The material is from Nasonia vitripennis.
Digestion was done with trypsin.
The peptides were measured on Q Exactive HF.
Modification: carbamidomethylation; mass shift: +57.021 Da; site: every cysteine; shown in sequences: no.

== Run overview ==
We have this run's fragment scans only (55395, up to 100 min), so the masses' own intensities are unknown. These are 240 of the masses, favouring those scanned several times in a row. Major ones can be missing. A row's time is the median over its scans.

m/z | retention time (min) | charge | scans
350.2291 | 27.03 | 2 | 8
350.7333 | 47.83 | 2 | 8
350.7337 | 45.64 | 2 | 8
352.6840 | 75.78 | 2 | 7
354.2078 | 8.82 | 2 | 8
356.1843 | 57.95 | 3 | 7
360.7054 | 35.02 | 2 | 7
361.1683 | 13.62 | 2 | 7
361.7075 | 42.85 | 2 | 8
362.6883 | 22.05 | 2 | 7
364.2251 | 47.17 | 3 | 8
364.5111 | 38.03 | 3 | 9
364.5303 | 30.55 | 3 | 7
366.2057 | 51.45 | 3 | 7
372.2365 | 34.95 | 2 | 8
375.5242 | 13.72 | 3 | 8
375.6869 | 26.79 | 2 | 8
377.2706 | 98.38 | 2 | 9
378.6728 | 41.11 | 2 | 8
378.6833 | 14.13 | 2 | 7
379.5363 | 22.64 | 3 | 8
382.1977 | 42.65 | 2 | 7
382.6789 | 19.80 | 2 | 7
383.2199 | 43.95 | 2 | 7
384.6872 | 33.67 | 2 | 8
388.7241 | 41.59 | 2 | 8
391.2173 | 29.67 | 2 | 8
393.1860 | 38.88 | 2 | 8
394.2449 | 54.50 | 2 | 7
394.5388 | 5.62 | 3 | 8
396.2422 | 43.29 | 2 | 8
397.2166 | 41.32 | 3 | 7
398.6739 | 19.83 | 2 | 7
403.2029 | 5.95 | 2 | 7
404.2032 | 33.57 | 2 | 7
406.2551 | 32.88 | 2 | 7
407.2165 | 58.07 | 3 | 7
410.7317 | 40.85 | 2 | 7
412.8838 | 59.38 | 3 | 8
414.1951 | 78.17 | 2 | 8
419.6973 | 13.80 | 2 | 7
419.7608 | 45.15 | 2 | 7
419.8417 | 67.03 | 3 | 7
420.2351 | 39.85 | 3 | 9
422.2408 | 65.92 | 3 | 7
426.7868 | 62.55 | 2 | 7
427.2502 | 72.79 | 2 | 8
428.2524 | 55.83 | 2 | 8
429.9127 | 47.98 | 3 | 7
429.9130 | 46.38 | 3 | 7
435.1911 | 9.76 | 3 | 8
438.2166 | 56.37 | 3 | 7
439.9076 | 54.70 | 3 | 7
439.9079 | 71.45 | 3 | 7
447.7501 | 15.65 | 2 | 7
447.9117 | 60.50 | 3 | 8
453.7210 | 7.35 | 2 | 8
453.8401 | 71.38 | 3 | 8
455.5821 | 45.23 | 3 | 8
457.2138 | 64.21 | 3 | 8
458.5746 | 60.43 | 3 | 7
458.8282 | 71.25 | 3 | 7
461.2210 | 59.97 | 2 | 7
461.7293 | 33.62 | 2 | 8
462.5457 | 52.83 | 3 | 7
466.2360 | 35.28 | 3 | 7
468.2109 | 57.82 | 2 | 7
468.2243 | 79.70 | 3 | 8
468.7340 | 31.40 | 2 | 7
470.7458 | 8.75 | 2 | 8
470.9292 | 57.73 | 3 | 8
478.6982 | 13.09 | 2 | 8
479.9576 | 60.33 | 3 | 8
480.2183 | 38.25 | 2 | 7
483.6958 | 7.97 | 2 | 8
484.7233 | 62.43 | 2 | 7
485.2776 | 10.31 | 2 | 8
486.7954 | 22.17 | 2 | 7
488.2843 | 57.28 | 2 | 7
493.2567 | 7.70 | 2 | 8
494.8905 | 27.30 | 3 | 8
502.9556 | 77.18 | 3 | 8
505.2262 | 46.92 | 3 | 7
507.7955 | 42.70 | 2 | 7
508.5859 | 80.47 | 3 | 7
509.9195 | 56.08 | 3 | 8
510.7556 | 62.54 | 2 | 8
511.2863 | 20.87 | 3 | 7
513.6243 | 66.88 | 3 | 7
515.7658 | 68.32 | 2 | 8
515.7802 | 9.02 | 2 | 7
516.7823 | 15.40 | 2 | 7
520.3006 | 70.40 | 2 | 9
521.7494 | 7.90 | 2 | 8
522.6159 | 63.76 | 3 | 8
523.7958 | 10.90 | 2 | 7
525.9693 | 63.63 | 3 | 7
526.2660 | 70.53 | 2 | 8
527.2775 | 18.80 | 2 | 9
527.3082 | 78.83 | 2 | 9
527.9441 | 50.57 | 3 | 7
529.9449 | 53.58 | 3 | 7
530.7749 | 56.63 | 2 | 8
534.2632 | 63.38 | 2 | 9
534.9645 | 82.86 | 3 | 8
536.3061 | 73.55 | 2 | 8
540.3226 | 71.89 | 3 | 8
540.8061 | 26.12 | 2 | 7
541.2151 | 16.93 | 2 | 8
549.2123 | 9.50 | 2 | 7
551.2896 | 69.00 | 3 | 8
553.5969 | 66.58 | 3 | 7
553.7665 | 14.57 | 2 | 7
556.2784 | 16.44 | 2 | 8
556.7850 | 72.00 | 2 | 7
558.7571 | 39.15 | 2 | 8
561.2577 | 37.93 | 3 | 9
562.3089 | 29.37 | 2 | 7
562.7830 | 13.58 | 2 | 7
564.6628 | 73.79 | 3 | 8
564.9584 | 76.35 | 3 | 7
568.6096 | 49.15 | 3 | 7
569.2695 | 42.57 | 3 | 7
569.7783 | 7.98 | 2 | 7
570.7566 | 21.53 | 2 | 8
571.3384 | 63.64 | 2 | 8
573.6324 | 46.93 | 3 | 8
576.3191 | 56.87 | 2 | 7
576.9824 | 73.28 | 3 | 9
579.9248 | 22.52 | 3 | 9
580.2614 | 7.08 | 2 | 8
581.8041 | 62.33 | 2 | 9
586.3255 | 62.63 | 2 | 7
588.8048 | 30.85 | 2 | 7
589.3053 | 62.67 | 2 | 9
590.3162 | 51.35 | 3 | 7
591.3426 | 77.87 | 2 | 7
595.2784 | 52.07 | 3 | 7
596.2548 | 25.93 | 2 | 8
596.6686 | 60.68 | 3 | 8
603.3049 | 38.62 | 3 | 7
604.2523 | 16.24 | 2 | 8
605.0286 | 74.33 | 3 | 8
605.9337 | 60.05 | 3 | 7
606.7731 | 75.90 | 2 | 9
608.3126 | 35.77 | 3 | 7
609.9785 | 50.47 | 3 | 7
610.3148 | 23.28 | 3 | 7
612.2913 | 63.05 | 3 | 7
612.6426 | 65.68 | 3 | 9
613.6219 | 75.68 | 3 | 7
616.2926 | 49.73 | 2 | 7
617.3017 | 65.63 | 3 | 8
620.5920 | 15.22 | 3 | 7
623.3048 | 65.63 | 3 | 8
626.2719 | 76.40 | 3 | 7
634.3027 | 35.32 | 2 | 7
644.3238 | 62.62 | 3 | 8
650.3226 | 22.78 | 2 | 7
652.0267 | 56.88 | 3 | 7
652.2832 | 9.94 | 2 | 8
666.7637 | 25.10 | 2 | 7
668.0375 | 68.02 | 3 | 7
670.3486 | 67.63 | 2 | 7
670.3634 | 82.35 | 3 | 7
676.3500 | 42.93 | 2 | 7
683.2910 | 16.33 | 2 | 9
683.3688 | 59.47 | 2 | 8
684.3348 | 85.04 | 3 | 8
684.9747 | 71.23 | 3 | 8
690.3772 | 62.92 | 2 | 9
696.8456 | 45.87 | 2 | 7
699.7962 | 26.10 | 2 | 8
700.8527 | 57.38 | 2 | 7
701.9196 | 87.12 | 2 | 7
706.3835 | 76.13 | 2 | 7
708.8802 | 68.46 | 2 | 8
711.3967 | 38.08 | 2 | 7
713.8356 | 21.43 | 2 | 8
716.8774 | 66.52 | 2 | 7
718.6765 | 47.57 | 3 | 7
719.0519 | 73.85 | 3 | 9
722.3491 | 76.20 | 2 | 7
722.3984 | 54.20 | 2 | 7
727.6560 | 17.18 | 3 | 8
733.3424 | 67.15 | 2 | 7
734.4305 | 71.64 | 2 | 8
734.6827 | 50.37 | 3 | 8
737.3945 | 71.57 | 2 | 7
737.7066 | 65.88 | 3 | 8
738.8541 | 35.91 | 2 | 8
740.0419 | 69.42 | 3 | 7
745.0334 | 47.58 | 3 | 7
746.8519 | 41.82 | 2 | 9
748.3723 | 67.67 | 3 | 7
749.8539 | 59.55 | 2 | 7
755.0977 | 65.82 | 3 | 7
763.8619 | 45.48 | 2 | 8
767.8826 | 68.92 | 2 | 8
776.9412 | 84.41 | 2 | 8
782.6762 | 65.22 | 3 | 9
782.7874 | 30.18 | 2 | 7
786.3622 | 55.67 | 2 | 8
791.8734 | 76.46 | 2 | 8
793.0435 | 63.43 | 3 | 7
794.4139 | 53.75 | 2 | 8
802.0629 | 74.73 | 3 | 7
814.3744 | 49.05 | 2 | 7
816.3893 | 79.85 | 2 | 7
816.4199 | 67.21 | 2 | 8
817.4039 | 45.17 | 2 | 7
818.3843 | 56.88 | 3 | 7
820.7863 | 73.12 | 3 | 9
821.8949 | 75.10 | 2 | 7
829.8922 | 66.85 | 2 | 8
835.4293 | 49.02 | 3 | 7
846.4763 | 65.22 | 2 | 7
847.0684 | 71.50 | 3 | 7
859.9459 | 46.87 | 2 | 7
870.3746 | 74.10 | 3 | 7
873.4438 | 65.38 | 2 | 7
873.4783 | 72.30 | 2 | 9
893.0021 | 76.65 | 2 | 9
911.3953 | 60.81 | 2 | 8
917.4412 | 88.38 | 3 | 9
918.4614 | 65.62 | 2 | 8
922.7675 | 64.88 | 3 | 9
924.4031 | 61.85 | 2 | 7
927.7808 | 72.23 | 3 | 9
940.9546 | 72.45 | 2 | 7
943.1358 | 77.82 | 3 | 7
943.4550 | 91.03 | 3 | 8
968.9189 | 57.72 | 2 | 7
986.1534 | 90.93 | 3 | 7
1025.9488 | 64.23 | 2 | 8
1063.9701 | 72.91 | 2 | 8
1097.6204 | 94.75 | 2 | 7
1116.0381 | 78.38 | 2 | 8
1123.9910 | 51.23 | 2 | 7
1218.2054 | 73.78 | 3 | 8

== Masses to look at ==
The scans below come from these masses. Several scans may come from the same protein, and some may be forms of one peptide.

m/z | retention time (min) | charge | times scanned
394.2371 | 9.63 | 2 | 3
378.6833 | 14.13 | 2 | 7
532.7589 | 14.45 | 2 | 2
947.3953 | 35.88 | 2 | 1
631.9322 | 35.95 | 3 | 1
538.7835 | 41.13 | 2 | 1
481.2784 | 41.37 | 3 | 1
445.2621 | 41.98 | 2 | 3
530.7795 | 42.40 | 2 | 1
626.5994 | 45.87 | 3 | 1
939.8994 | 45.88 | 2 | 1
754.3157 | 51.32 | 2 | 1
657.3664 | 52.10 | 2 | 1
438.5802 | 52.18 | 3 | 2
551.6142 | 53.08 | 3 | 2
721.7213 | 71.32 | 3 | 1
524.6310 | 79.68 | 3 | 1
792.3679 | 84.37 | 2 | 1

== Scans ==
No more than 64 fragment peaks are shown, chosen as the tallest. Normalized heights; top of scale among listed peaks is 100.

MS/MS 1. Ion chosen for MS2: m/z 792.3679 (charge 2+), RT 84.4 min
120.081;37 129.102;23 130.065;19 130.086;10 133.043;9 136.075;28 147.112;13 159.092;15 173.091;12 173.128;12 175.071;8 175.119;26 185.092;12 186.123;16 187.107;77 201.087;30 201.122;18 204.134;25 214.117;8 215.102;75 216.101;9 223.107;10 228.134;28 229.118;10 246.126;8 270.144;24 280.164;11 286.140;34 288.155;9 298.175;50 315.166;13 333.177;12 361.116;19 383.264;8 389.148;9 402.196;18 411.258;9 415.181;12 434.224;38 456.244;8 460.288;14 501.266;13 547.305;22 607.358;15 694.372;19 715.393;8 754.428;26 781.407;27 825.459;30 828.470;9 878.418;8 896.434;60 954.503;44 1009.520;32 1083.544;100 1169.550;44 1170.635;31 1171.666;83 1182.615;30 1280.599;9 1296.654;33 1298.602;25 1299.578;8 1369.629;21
Peak labels: 147.11 y1 +K | 204.13 y2 +G | 333.18 y3 +E | 434.22 y4 +T | 547.31 y5 +L | 694.37 y6 +F | 781.41 y7 +S | 896.43 y8 +D | 1009.52 y9 +L | 1169.55 y10 +C | 1298.60 y11 +E | 1369.63 y12 +A | 215.10 b2 +DV | 286.14 b3 +A | 415.18 b4 +E | 129.10 y1-H2O | 130.09 y1-NH3 | 186.12 y2-H2O | 315.17 y3-H2O | 878.42 y8-H2O | 187.11 a2 | 173.09 AE-CO internal | 201.09 AE internal | 201.12 LD-CO internal | 229.12 LD internal | 361.12 AEC internal | 389.15 CLD internal | 120.08 imm F | 133.04 imm C(cam)
Candidate peptides:
1) DVAECLDSFLTEGK, secure, 99%
Protein: Uncharacterized protein (A0A7M7TCT7)

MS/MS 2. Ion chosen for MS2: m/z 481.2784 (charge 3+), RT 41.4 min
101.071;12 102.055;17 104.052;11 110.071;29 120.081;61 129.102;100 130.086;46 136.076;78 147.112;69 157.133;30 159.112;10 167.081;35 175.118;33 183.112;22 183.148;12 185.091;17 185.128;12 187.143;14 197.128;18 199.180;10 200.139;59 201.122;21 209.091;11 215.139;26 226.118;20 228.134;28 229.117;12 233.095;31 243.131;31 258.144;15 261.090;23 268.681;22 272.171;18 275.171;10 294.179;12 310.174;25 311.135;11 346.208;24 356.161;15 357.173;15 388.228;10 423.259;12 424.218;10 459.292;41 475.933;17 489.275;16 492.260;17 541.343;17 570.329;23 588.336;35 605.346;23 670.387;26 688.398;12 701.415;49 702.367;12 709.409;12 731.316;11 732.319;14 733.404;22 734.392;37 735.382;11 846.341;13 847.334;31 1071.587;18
Peak labels: 147.11 y1 +K | 310.17 y2 +Y | 423.26 y3 +L | 570.33 y4 +F | 1071.59 y8 | 129.10 y1-H2O | 130.09 y1-NH3 | 226.12 b2-NH3 | 101.07 imm Q | 120.08 imm F | 136.08 imm Y
Candidate peptides:
1) KNKPLQYFLYK, secure, 99%
Protein: Uncharacterized protein (A0A7M7TCT7)

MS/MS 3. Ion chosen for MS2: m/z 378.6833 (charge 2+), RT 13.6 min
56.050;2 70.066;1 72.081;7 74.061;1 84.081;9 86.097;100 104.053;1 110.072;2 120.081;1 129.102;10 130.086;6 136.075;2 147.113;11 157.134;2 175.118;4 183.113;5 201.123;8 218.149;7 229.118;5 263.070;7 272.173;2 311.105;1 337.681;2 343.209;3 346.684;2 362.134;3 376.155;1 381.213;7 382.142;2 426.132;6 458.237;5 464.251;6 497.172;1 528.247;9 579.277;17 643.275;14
Peak labels: none
Candidate peptides: none found

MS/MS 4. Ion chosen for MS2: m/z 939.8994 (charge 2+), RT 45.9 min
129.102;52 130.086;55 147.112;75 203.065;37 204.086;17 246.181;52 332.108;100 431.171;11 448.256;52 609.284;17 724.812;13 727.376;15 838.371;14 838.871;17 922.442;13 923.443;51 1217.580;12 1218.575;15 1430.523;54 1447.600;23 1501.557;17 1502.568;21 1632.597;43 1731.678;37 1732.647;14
Peak labels: 147.11 y1 +K | 246.18 y2 +V | 448.26 y4 +AM | 1217.58 y10 | 609.28 y10++ | 1447.60 y12 +DD | 838.37 y14++ +EV | 203.07 b2 +SD | 332.11 b3 +E | 431.17 b4 +V | 1430.52 b12 | 1501.56 b13 +A | 1632.60 b14 +M | 1731.68 b15 +V | 129.10 y1-H2O | 130.09 y1-NH3 | 922.44 y8-NH3 | 838.87 y14++ 13C | 923.44 y8-NH3 13C | 1218.58 y10 13C | 1502.57 b13 13C
Candidate peptides:
1) SDEVDDYDGRYDAMVK via the M+1 peak, secure, 99%
Protein: Uncharacterized protein (A0A7M7TCT7)

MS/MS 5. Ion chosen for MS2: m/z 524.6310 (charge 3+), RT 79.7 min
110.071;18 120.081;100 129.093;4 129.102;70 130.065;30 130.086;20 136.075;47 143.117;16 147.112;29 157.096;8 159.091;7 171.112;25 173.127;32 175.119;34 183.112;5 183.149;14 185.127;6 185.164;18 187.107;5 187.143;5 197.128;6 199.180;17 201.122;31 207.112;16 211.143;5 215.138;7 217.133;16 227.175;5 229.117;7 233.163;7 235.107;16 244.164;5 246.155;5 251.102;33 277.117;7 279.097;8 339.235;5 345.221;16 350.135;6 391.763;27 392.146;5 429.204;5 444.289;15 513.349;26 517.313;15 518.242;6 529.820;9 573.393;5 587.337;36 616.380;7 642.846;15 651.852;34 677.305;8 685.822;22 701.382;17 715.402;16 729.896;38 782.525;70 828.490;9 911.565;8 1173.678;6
Peak labels: 175.12 y1 +R | 345.22 y3 +IG | 444.29 y4 +V | 782.53 y7 +PLK | 391.76 y7++ | 911.57 y8 +E | 529.82 y9++ +F | 1173.68 y10 +D | 587.34 y10++ | 651.85 y11++ +E | 701.38 y12++ +V | 729.90 y13++ +G | 171.11 b2 +LG | 642.85 y11-H2O++ | 143.12 a2 | 129.10 GV-CO internal | 157.10 GV internal | 183.15 PL-CO internal | 201.12 VE-CO internal | 211.14 PL internal | 229.12 VE internal | 277.12 FE internal | 339.24 PLK internal | 392.15 EDF internal | 120.08 imm F
Candidate peptides:
1) LGVEDFEPLKVIGR, secure, 99%
Protein: non-specific serine/threonine protein kinase (A0A7M7PVP6)

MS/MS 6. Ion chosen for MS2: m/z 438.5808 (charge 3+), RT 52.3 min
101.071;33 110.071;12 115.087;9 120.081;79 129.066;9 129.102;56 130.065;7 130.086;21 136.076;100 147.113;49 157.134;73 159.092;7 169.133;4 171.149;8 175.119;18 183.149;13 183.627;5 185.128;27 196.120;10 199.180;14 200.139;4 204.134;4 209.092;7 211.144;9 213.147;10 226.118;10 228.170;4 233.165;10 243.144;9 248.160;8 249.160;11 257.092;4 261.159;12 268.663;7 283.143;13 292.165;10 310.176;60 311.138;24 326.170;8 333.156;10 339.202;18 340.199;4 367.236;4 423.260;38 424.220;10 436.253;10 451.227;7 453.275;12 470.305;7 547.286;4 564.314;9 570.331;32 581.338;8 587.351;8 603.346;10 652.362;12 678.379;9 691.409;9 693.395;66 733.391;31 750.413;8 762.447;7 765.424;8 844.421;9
Compared with scan 2, the neutral mass is about 128.09 Da lighter. Shared peaks include that scan's y1, y2, y3 and y4.
Peak labels: 147.11 y1 +K | 310.18 y2 +Y | 423.26 y3 +L | 570.33 y4 +F | 733.39 y5 +Y | 243.14 b2 +NK | 340.20 b3 +P | 453.28 b4 +L | 581.34 b5 +Q | 129.10 y1-H2O | 130.09 y1-NH3 | 292.17 y2-H2O | 844.42 y6-NH3 | 226.12 b2-NH3 | 436.25 b4-NH3 | 564.31 b5-NH3 | 183.15 PL-CO internal | 211.14 PL internal | 233.17 FL-CO internal | 261.16 FL internal | 283.14 YF-CO internal | 311.14 YF internal | 339.20 PLQ internal | 424.22 YFL internal | 101.07 imm Q | 120.08 imm F | 136.08 imm Y
Candidate peptides:
1) NKPLQYFLYK, secure, 99%
Protein: Uncharacterized protein (A0A7M7TCT7)

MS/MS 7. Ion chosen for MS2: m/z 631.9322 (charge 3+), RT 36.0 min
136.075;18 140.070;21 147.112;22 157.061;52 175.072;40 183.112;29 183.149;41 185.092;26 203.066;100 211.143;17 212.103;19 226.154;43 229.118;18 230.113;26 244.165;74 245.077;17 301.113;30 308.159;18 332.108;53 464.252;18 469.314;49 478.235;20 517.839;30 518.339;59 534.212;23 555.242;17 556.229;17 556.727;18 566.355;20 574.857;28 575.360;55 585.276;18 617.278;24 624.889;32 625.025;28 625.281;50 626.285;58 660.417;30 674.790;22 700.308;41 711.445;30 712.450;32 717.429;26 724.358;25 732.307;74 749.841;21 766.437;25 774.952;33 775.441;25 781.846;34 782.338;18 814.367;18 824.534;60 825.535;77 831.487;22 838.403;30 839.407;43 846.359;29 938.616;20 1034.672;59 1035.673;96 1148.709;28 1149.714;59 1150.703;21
Peak labels: 147.11 y1 +K | 464.25 y4 +AM(ox)V | 478.24 y8++ | 617.28 y10++ +YD | 674.79 y11++ +D | 732.31 y12++ +D | 781.85 y13++ +V | 846.36 y14++ +E | 203.07 b2 +SD | 332.11 b3 +E | 700.31 y12-CH4SO++ | 749.84 y13-CH4SO++ | 814.37 y14-CH4SO++ | 175.07 a2 | 136.08 imm Y
Candidate peptides:
1) SDEVDDYDGRYDAM(ox)VK, secure, 99%
Protein: Uncharacterized protein (A0A7M7TCT7)
Likely interfering peptide: QTLDNAVNPILNKPKPK (3+, m/z 630.70): 230.11 b2 | 244.17 y2 | 469.31 y4 | 711.45 y6 | 824.53 y7 | 1034.67 y9 | 1148.71 y10

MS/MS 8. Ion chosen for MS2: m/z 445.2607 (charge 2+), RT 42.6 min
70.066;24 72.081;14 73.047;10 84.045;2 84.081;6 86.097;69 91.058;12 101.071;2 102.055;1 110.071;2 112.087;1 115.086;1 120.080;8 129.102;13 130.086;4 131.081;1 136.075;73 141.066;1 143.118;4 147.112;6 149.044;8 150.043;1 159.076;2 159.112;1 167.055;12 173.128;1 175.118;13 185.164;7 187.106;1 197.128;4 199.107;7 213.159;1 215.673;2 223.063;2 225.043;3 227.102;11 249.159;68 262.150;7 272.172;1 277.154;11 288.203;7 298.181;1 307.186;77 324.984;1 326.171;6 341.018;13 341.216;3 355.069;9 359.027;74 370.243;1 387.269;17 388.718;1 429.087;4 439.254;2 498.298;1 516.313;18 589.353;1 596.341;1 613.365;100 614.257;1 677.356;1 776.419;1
Peak labels: 175.12 y1 +R | 288.20 y2 +I | 387.27 y3 +V | 516.31 y4 +E | 613.37 y5 +P | 307.19 y5++ | 388.72 y6++ +Y | 277.15 b2 +IY | 370.24 y3-NH3 | 498.30 y4-H2O | 596.34 y5-NH3 | 298.18 y5-H2O++ | 249.16 a2 | 185.16 VI-CO internal | 199.11 PE-CO internal | 213.16 VI internal | 227.10 PE internal | 326.17 PEV internal | 439.25 PEVI internal | 70.07 imm P | 72.08 imm V | 84.05 imm E-H2O | 86.10 imm L/I | 102.06 imm E | 112.09 imm R-NH3 | 136.08 imm Y
Candidate peptides:
1) IYPEVIR, secure, 99%
Protein: Uncharacterized protein (A0A7M7TCT7)

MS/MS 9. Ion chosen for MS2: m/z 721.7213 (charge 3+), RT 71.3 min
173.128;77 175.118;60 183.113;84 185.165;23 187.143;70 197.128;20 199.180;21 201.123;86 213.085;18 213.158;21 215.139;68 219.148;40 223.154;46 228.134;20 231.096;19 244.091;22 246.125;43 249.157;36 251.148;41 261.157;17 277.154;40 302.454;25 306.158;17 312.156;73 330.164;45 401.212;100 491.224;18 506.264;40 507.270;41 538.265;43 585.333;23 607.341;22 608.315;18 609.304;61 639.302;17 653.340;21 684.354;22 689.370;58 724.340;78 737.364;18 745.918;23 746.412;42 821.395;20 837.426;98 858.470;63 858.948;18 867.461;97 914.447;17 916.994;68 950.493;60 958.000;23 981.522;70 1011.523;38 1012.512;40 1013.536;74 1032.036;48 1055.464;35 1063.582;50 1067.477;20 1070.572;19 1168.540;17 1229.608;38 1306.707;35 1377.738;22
Peak labels: none
Candidate peptides: unassigned
Several fragments fit a peptide of similar m/z: VTEVNELADKLLLDAHPER (3+, m/z 721.39): 175.12 y1 | 201.12 b2 | 330.16 b3 | 401.21 y3 | 724.34 y6 | 837.43 y7 | 1306.71 y11

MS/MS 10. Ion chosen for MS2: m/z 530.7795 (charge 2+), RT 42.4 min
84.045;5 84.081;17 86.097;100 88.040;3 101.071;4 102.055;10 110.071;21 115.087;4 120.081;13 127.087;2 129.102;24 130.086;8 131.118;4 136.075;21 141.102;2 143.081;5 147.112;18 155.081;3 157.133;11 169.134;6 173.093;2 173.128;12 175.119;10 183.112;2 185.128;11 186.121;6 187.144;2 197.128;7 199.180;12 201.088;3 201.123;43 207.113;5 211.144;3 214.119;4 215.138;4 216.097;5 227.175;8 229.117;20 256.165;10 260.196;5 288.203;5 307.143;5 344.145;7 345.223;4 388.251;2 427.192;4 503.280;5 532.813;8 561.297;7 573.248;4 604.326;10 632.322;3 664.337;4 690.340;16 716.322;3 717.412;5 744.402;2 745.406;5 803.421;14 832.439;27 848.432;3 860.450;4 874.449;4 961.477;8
Peak labels: 147.11 y1 +K | 260.20 y2 +L | 503.28 y4 +NE | 604.33 y5 +T | 717.41 y6 +L | 832.44 y7 +D | 961.48 y8 +E | 229.12 b2 +VE | 344.15 b3 +D | 129.10 y1-H2O | 130.09 y1-NH3 | 201.12 a2 | 187.14 LT-CO internal | 197.13 LT-H2O internal | 215.14 LT internal | 216.10 TN internal | 84.05 imm E-H2O | 84.08 imm K-NH3 | 86.10 imm L/I | 88.04 imm D | 102.06 imm E
Candidate peptides:
1) VEDLTNELK, secure, 99%
Protein: Mevalonate kinase (107980472, A0A7M7ILC6)

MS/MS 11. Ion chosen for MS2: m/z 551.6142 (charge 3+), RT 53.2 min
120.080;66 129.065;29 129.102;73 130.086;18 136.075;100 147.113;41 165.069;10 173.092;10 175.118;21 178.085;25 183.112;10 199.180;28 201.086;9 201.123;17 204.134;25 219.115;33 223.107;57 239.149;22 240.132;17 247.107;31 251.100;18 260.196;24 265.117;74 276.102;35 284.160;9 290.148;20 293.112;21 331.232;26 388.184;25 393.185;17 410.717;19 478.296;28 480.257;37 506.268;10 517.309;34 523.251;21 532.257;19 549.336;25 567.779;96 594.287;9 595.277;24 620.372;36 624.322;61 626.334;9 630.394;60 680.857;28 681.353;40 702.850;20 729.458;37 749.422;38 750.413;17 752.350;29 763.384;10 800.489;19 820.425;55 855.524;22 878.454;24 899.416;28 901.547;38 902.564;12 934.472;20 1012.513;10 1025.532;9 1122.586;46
Peak labels: 175.12 y1 +R | 480.26 y4 +FGT | 595.28 y5 +D | 820.43 y7 +PK | 410.72 y7++ | 934.47 y8 +N | 532.26 y9++ +E | 567.78 y10++ +A | 624.32 y11++ +L | 680.86 y12++ +L | 293.11 b2 +EY | 523.25 y9-H2O++ | 388.18 b3-H2O | 265.12 a2 | 120.08 imm F | 136.08 imm Y | 681.35 y12++ 13C
Candidate peptides:
1) EYLLAENPKDFGTR, secure, 99%
Protein: Uncharacterized protein (A0A7M7TCT7)
Likely interfering peptide: VTTAVLSIAAR (2+, m/z 551.33): 201.12 b2 | 517.31 y5 | 630.39 y6 | 729.46 y7 | 901.55 y9

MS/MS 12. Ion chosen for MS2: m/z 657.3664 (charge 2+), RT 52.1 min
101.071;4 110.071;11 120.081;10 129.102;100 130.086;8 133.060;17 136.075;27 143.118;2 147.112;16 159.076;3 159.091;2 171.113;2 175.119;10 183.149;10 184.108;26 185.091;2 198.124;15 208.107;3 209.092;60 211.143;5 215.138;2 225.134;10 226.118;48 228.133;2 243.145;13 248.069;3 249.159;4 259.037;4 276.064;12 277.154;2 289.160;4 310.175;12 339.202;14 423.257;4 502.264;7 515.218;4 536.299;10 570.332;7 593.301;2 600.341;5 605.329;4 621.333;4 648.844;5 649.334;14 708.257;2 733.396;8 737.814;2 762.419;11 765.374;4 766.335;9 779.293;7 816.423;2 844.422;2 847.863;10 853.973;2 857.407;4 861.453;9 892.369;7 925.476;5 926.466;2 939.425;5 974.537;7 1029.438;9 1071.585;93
Same neutral mass as scan 6, in a different charge state and at about the same time. The peaks in common include that scan's b2, y1, y2, y3, y4 and y5.
Peak labels: 147.11 y1 +K | 310.18 y2 +Y | 423.26 y3 +L | 570.33 y4 +F | 733.40 y5 +Y | 861.45 y6 +Q | 974.54 y7 +L | 1071.59 y8 +P | 536.30 y8++ | 600.34 y9++ +K | 243.15 b2 +NK | 129.10 y1-H2O | 130.09 y1-NH3 | 844.42 y6-NH3 | 225.13 b2-H2O | 226.12 b2-NH3 | 648.84 precursor-NH3++ | 183.15 PL-CO internal | 211.14 PL internal | 249.16 LY-CO internal | 277.15 LY internal | 339.20 PLQ internal | 502.26 PLQY internal | 649.33 PLQYF internal | 762.42 PLQYFL internal | 101.07 imm Q | 120.08 imm F | 136.08 imm Y
Candidate peptides:
1) NKPLQYFLYK, secure, 99%
Protein: Uncharacterized protein (A0A7M7TCT7)

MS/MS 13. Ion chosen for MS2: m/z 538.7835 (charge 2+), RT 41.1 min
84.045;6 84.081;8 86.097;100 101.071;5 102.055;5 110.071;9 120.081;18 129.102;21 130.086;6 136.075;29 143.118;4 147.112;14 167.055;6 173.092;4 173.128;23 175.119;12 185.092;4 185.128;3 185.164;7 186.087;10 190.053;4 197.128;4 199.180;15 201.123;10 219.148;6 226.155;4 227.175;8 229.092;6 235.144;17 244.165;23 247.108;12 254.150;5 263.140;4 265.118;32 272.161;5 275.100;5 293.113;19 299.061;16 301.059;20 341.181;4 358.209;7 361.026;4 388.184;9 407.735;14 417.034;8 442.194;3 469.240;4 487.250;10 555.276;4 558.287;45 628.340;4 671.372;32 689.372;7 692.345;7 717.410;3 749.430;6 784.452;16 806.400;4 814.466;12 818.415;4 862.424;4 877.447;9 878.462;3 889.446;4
Peak labels: 147.11 y1 +K | 244.17 y2 +P | 358.21 y3 +N | 487.25 y4 +E | 558.29 y5 +A | 671.37 y6 +L | 784.45 y7 +L | 293.11 b2 +EY | 129.10 y1-H2O | 130.09 y1-NH3 | 226.16 y2-H2O | 341.18 y3-NH3 | 469.24 y4-H2O | 275.10 b2-H2O | 388.18 b3-H2O | 102.06 a1 | 265.12 a2 | 185.13 LA internal | 199.18 LL-CO internal | 227.18 LL internal | 84.05 imm E-H2O | 84.08 imm K-NH3 | 86.10 imm L/I | 136.08 imm Y
Candidate peptides:
1) EYLLAENPK, secure, 99%
Protein: Uncharacterized protein (A0A7M7TCT7)

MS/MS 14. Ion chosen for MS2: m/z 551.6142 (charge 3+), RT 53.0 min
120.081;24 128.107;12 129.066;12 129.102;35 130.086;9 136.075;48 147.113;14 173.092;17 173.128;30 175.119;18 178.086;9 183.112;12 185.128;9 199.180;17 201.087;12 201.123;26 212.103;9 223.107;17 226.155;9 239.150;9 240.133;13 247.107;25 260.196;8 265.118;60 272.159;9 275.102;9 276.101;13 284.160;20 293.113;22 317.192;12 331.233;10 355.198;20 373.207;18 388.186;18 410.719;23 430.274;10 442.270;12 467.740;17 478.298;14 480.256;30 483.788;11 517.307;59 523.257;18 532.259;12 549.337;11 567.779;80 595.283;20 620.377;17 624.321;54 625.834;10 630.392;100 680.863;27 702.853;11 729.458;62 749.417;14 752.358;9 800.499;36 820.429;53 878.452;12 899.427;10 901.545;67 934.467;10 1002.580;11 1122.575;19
The same precursor as scan 11 and at about the same time. Shared peaks include scan 11's y5, y7, y7++, y8, y9++, y10++, y11++ and y12++.
Peak labels: 175.12 y1 +R | 480.26 y4 +FGT | 595.28 y5 +D | 820.43 y7 +PK | 410.72 y7++ | 934.47 y8 +N | 467.74 y8++ | 532.26 y9++ +E | 567.78 y10++ +A | 624.32 y11++ +L | 680.86 y12++ +L | 293.11 b2 +EY | 523.26 y9-H2O++ | 275.10 b2-H2O | 388.19 b3-H2O | 265.12 a2 | 120.08 imm F | 136.08 imm Y
Candidate peptides:
1) EYLLAENPKDFGTR, secure, 99%
Protein: Uncharacterized protein (A0A7M7TCT7)
Likely interfering peptide: VTTAVLSIAAR (2+, m/z 551.33): 201.12 b2 | 317.19 y3 | 373.21 b4 | 430.27 y4 | 517.31 y5 | 630.39 y6 | 729.46 y7 | 800.50 y8 | 901.55 y9

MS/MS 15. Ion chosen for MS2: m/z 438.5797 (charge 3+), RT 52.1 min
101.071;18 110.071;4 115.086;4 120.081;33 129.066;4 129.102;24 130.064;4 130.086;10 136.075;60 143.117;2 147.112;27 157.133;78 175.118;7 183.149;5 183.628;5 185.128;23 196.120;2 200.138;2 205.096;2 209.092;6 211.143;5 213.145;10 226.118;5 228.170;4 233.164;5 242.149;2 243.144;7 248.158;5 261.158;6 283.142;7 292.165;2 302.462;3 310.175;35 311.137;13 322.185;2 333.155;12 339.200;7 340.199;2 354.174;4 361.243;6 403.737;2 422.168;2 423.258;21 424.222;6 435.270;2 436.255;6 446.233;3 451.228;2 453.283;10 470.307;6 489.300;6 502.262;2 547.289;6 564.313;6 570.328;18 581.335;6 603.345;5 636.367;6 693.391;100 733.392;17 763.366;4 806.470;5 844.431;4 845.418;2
Same neutral mass as scan 12, in a different charge state and at about the same time. Shared peaks include that scan's b2, y1, y2, y3, y4 and y5.
Peak labels: 147.11 y1 +K | 310.18 y2 +Y | 423.26 y3 +L | 570.33 y4 +F | 733.39 y5 +Y | 243.14 b2 +NK | 340.20 b3 +P | 453.28 b4 +L | 581.34 b5 +Q | 446.23 b7++ +YF | 129.10 y1-H2O | 130.09 y1-NH3 | 292.17 y2-H2O | 844.43 y6-NH3 | 226.12 b2-NH3 | 322.19 b3-H2O | 435.27 b4-H2O | 436.26 b4-NH3 | 564.31 b5-NH3 | 339.20 PLQ internal | 424.22 YFL internal | 502.26 PLQY internal | 101.07 imm Q | 120.08 imm F | 136.08 imm Y
Candidate peptides:
1) NKPLQYFLYK, secure, 99%
Protein: Uncharacterized protein (A0A7M7TCT7)
Likely interfering peptide: ALGFQLTK (2+, m/z 439.26): 185.13 b2 | 242.15 b3 | 248.16 y2 | 361.24 y3 | 489.30 y4 | 636.37 y5 | 693.39 y6 | 806.47 y7

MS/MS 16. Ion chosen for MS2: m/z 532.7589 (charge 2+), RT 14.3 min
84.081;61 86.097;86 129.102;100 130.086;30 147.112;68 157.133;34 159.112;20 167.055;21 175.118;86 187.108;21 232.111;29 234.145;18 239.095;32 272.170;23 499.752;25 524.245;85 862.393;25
Peak labels: none
Candidate peptides: unknown

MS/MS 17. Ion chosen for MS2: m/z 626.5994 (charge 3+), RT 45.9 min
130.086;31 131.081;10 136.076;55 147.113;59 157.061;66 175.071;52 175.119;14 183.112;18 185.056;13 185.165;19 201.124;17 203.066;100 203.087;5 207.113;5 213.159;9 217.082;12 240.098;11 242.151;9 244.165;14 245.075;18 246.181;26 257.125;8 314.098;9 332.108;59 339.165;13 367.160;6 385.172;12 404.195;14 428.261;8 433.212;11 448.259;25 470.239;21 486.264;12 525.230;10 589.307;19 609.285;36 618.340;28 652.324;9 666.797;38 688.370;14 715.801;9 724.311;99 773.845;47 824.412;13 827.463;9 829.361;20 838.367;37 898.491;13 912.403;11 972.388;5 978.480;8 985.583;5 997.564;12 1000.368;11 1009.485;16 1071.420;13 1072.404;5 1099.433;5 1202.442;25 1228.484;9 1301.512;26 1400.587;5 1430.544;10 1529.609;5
Against scan 7, this peptide measures about 16.00 Da lighter. Shared peaks include that scan's b2, b3 and y1. Moved by the same mass, divided by the ion's charge: scan 7's y4 to 448.26, y8++ to 470.24, y10++ to 609.29, y11++ to 666.80, y12++ to 724.31.
Peak labels: 147.11 y1 +K | 246.18 y2 +V | 448.26 y4 +AM | 470.24 y8++ | 609.29 y10++ +YD | 666.80 y11++ +D | 724.31 y12++ +D | 773.85 y13++ +V | 838.37 y14++ +E | 203.07 b2 +SD | 332.11 b3 +E | 1430.54 b12 | 130.09 y1-NH3 | 433.21 y7-NH3++ | 715.80 y12-NH3++ | 829.36 y14-H2O++ | 185.06 b2-H2O | 314.10 b3-H2O | 175.07 a2 | 203.09 AM internal | 217.08 DE-CO internal | 245.08 DE internal | 136.08 imm Y
Candidate peptides:
1) SDEVDDYDGRYDAMVK, secure, 99%
Protein: Uncharacterized protein (A0A7M7TCT7)

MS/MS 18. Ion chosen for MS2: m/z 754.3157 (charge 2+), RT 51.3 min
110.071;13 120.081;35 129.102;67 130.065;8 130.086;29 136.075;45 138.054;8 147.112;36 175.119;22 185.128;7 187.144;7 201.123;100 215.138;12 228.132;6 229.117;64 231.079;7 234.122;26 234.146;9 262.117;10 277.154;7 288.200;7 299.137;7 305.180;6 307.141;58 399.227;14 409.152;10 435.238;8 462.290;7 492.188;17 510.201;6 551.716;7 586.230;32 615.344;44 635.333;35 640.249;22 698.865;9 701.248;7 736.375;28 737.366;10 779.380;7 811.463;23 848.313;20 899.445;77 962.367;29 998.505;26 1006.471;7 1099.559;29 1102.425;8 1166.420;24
Peak labels: none
Candidate peptides: unassigned

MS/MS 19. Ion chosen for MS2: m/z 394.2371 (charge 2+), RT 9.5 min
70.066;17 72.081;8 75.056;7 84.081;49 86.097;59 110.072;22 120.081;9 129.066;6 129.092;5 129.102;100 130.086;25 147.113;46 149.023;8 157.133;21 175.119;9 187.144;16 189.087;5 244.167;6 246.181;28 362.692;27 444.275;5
Peak labels: 147.11 y1 +K | 246.18 y2 +V | 444.28 y4 +TP | 129.10 y1-H2O | 130.09 y1-NH3 | 70.07 imm P | 72.08 imm V | 84.08 imm K-NH3
Candidate peptides:
1) KQSTPVK, favoured, 65%
2) another sequence or form, outside chance, 35%
Protein: C2H2-type domain-containing protein (A0A7M7QCX0), if the peptide is right

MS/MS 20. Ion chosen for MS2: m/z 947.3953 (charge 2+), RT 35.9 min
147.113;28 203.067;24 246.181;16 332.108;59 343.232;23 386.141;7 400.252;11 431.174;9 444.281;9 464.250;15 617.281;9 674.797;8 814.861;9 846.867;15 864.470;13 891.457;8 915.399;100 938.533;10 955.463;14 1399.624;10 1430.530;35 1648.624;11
The same neutral mass as scan 7, in a different charge state and at about the same time. Shared peaks include scan 7's b2, b3, y1, y4, y10++ and y11++.
Peak labels: 147.11 y1 +K | 246.18 y2 +V | 464.25 y4 +AM(ox) | 955.46 y8 | 617.28 y10++ +YD | 674.80 y11++ +D | 203.07 b2 +SD | 332.11 b3 +E | 431.17 b4 +V | 1430.53 b12 | 400.25 y4-CH4SO | 915.40 precursor-CH4SO++
Candidate peptides:
1) SDEVDDYDGRYDAM(ox)VK, secure, 99%
Protein: Uncharacterized protein (A0A7M7TCT7)

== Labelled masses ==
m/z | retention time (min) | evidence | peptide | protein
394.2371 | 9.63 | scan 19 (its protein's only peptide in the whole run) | KQSTPVK (uncertain) | C2H2-type domain-containing protein (A0A7M7QCX0), if the peptide is right (rests on one peptide)
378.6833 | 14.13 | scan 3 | no label | -
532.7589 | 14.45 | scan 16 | no label | -
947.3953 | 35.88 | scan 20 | SDEVDDYDGRYDAM(ox)VK | Uncharacterized protein (A0A7M7TCT7)
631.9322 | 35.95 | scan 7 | SDEVDDYDGRYDAM(ox)VK | Uncharacterized protein (A0A7M7TCT7)
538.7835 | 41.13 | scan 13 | EYLLAENPK | Uncharacterized protein (A0A7M7TCT7)
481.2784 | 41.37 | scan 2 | KNKPLQYFLYK | Uncharacterized protein (A0A7M7TCT7)
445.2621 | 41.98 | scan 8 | IYPEVIR | Uncharacterized protein (A0A7M7TCT7)
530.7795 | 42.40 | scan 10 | VEDLTNELK | Mevalonate kinase (A0A7M7ILC6)
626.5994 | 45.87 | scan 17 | SDEVDDYDGRYDAMVK | Uncharacterized protein (A0A7M7TCT7)
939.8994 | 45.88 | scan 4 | SDEVDDYDGRYDAMVK via the M+1 peak | Uncharacterized protein (A0A7M7TCT7)
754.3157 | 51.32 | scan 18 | no label | -
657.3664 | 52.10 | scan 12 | NKPLQYFLYK | Uncharacterized protein (A0A7M7TCT7)
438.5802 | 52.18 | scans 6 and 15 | NKPLQYFLYK | Uncharacterized protein (A0A7M7TCT7)
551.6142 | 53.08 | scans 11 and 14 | EYLLAENPKDFGTR | Uncharacterized protein (A0A7M7TCT7)
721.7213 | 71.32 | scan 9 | no label | -
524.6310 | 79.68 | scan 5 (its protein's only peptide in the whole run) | LGVEDFEPLKVIGR | non-specific serine/threonine protein kinase (A0A7M7PVP6) (rests on one peptide)
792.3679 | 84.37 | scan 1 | DVAECLDSFLTEGK | Uncharacterized protein (A0A7M7TCT7)

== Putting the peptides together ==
- Scans 1, 2, 4, 6, 7, 8, 11, 12, 13, 14, 15, 17 and 20: 7 peptides of Uncharacterized protein (A0A7M7TCT7). These scans cover residues 1122-1135, 1156-1176, 1205-1220 and 1226-1236 of its 1246 residues.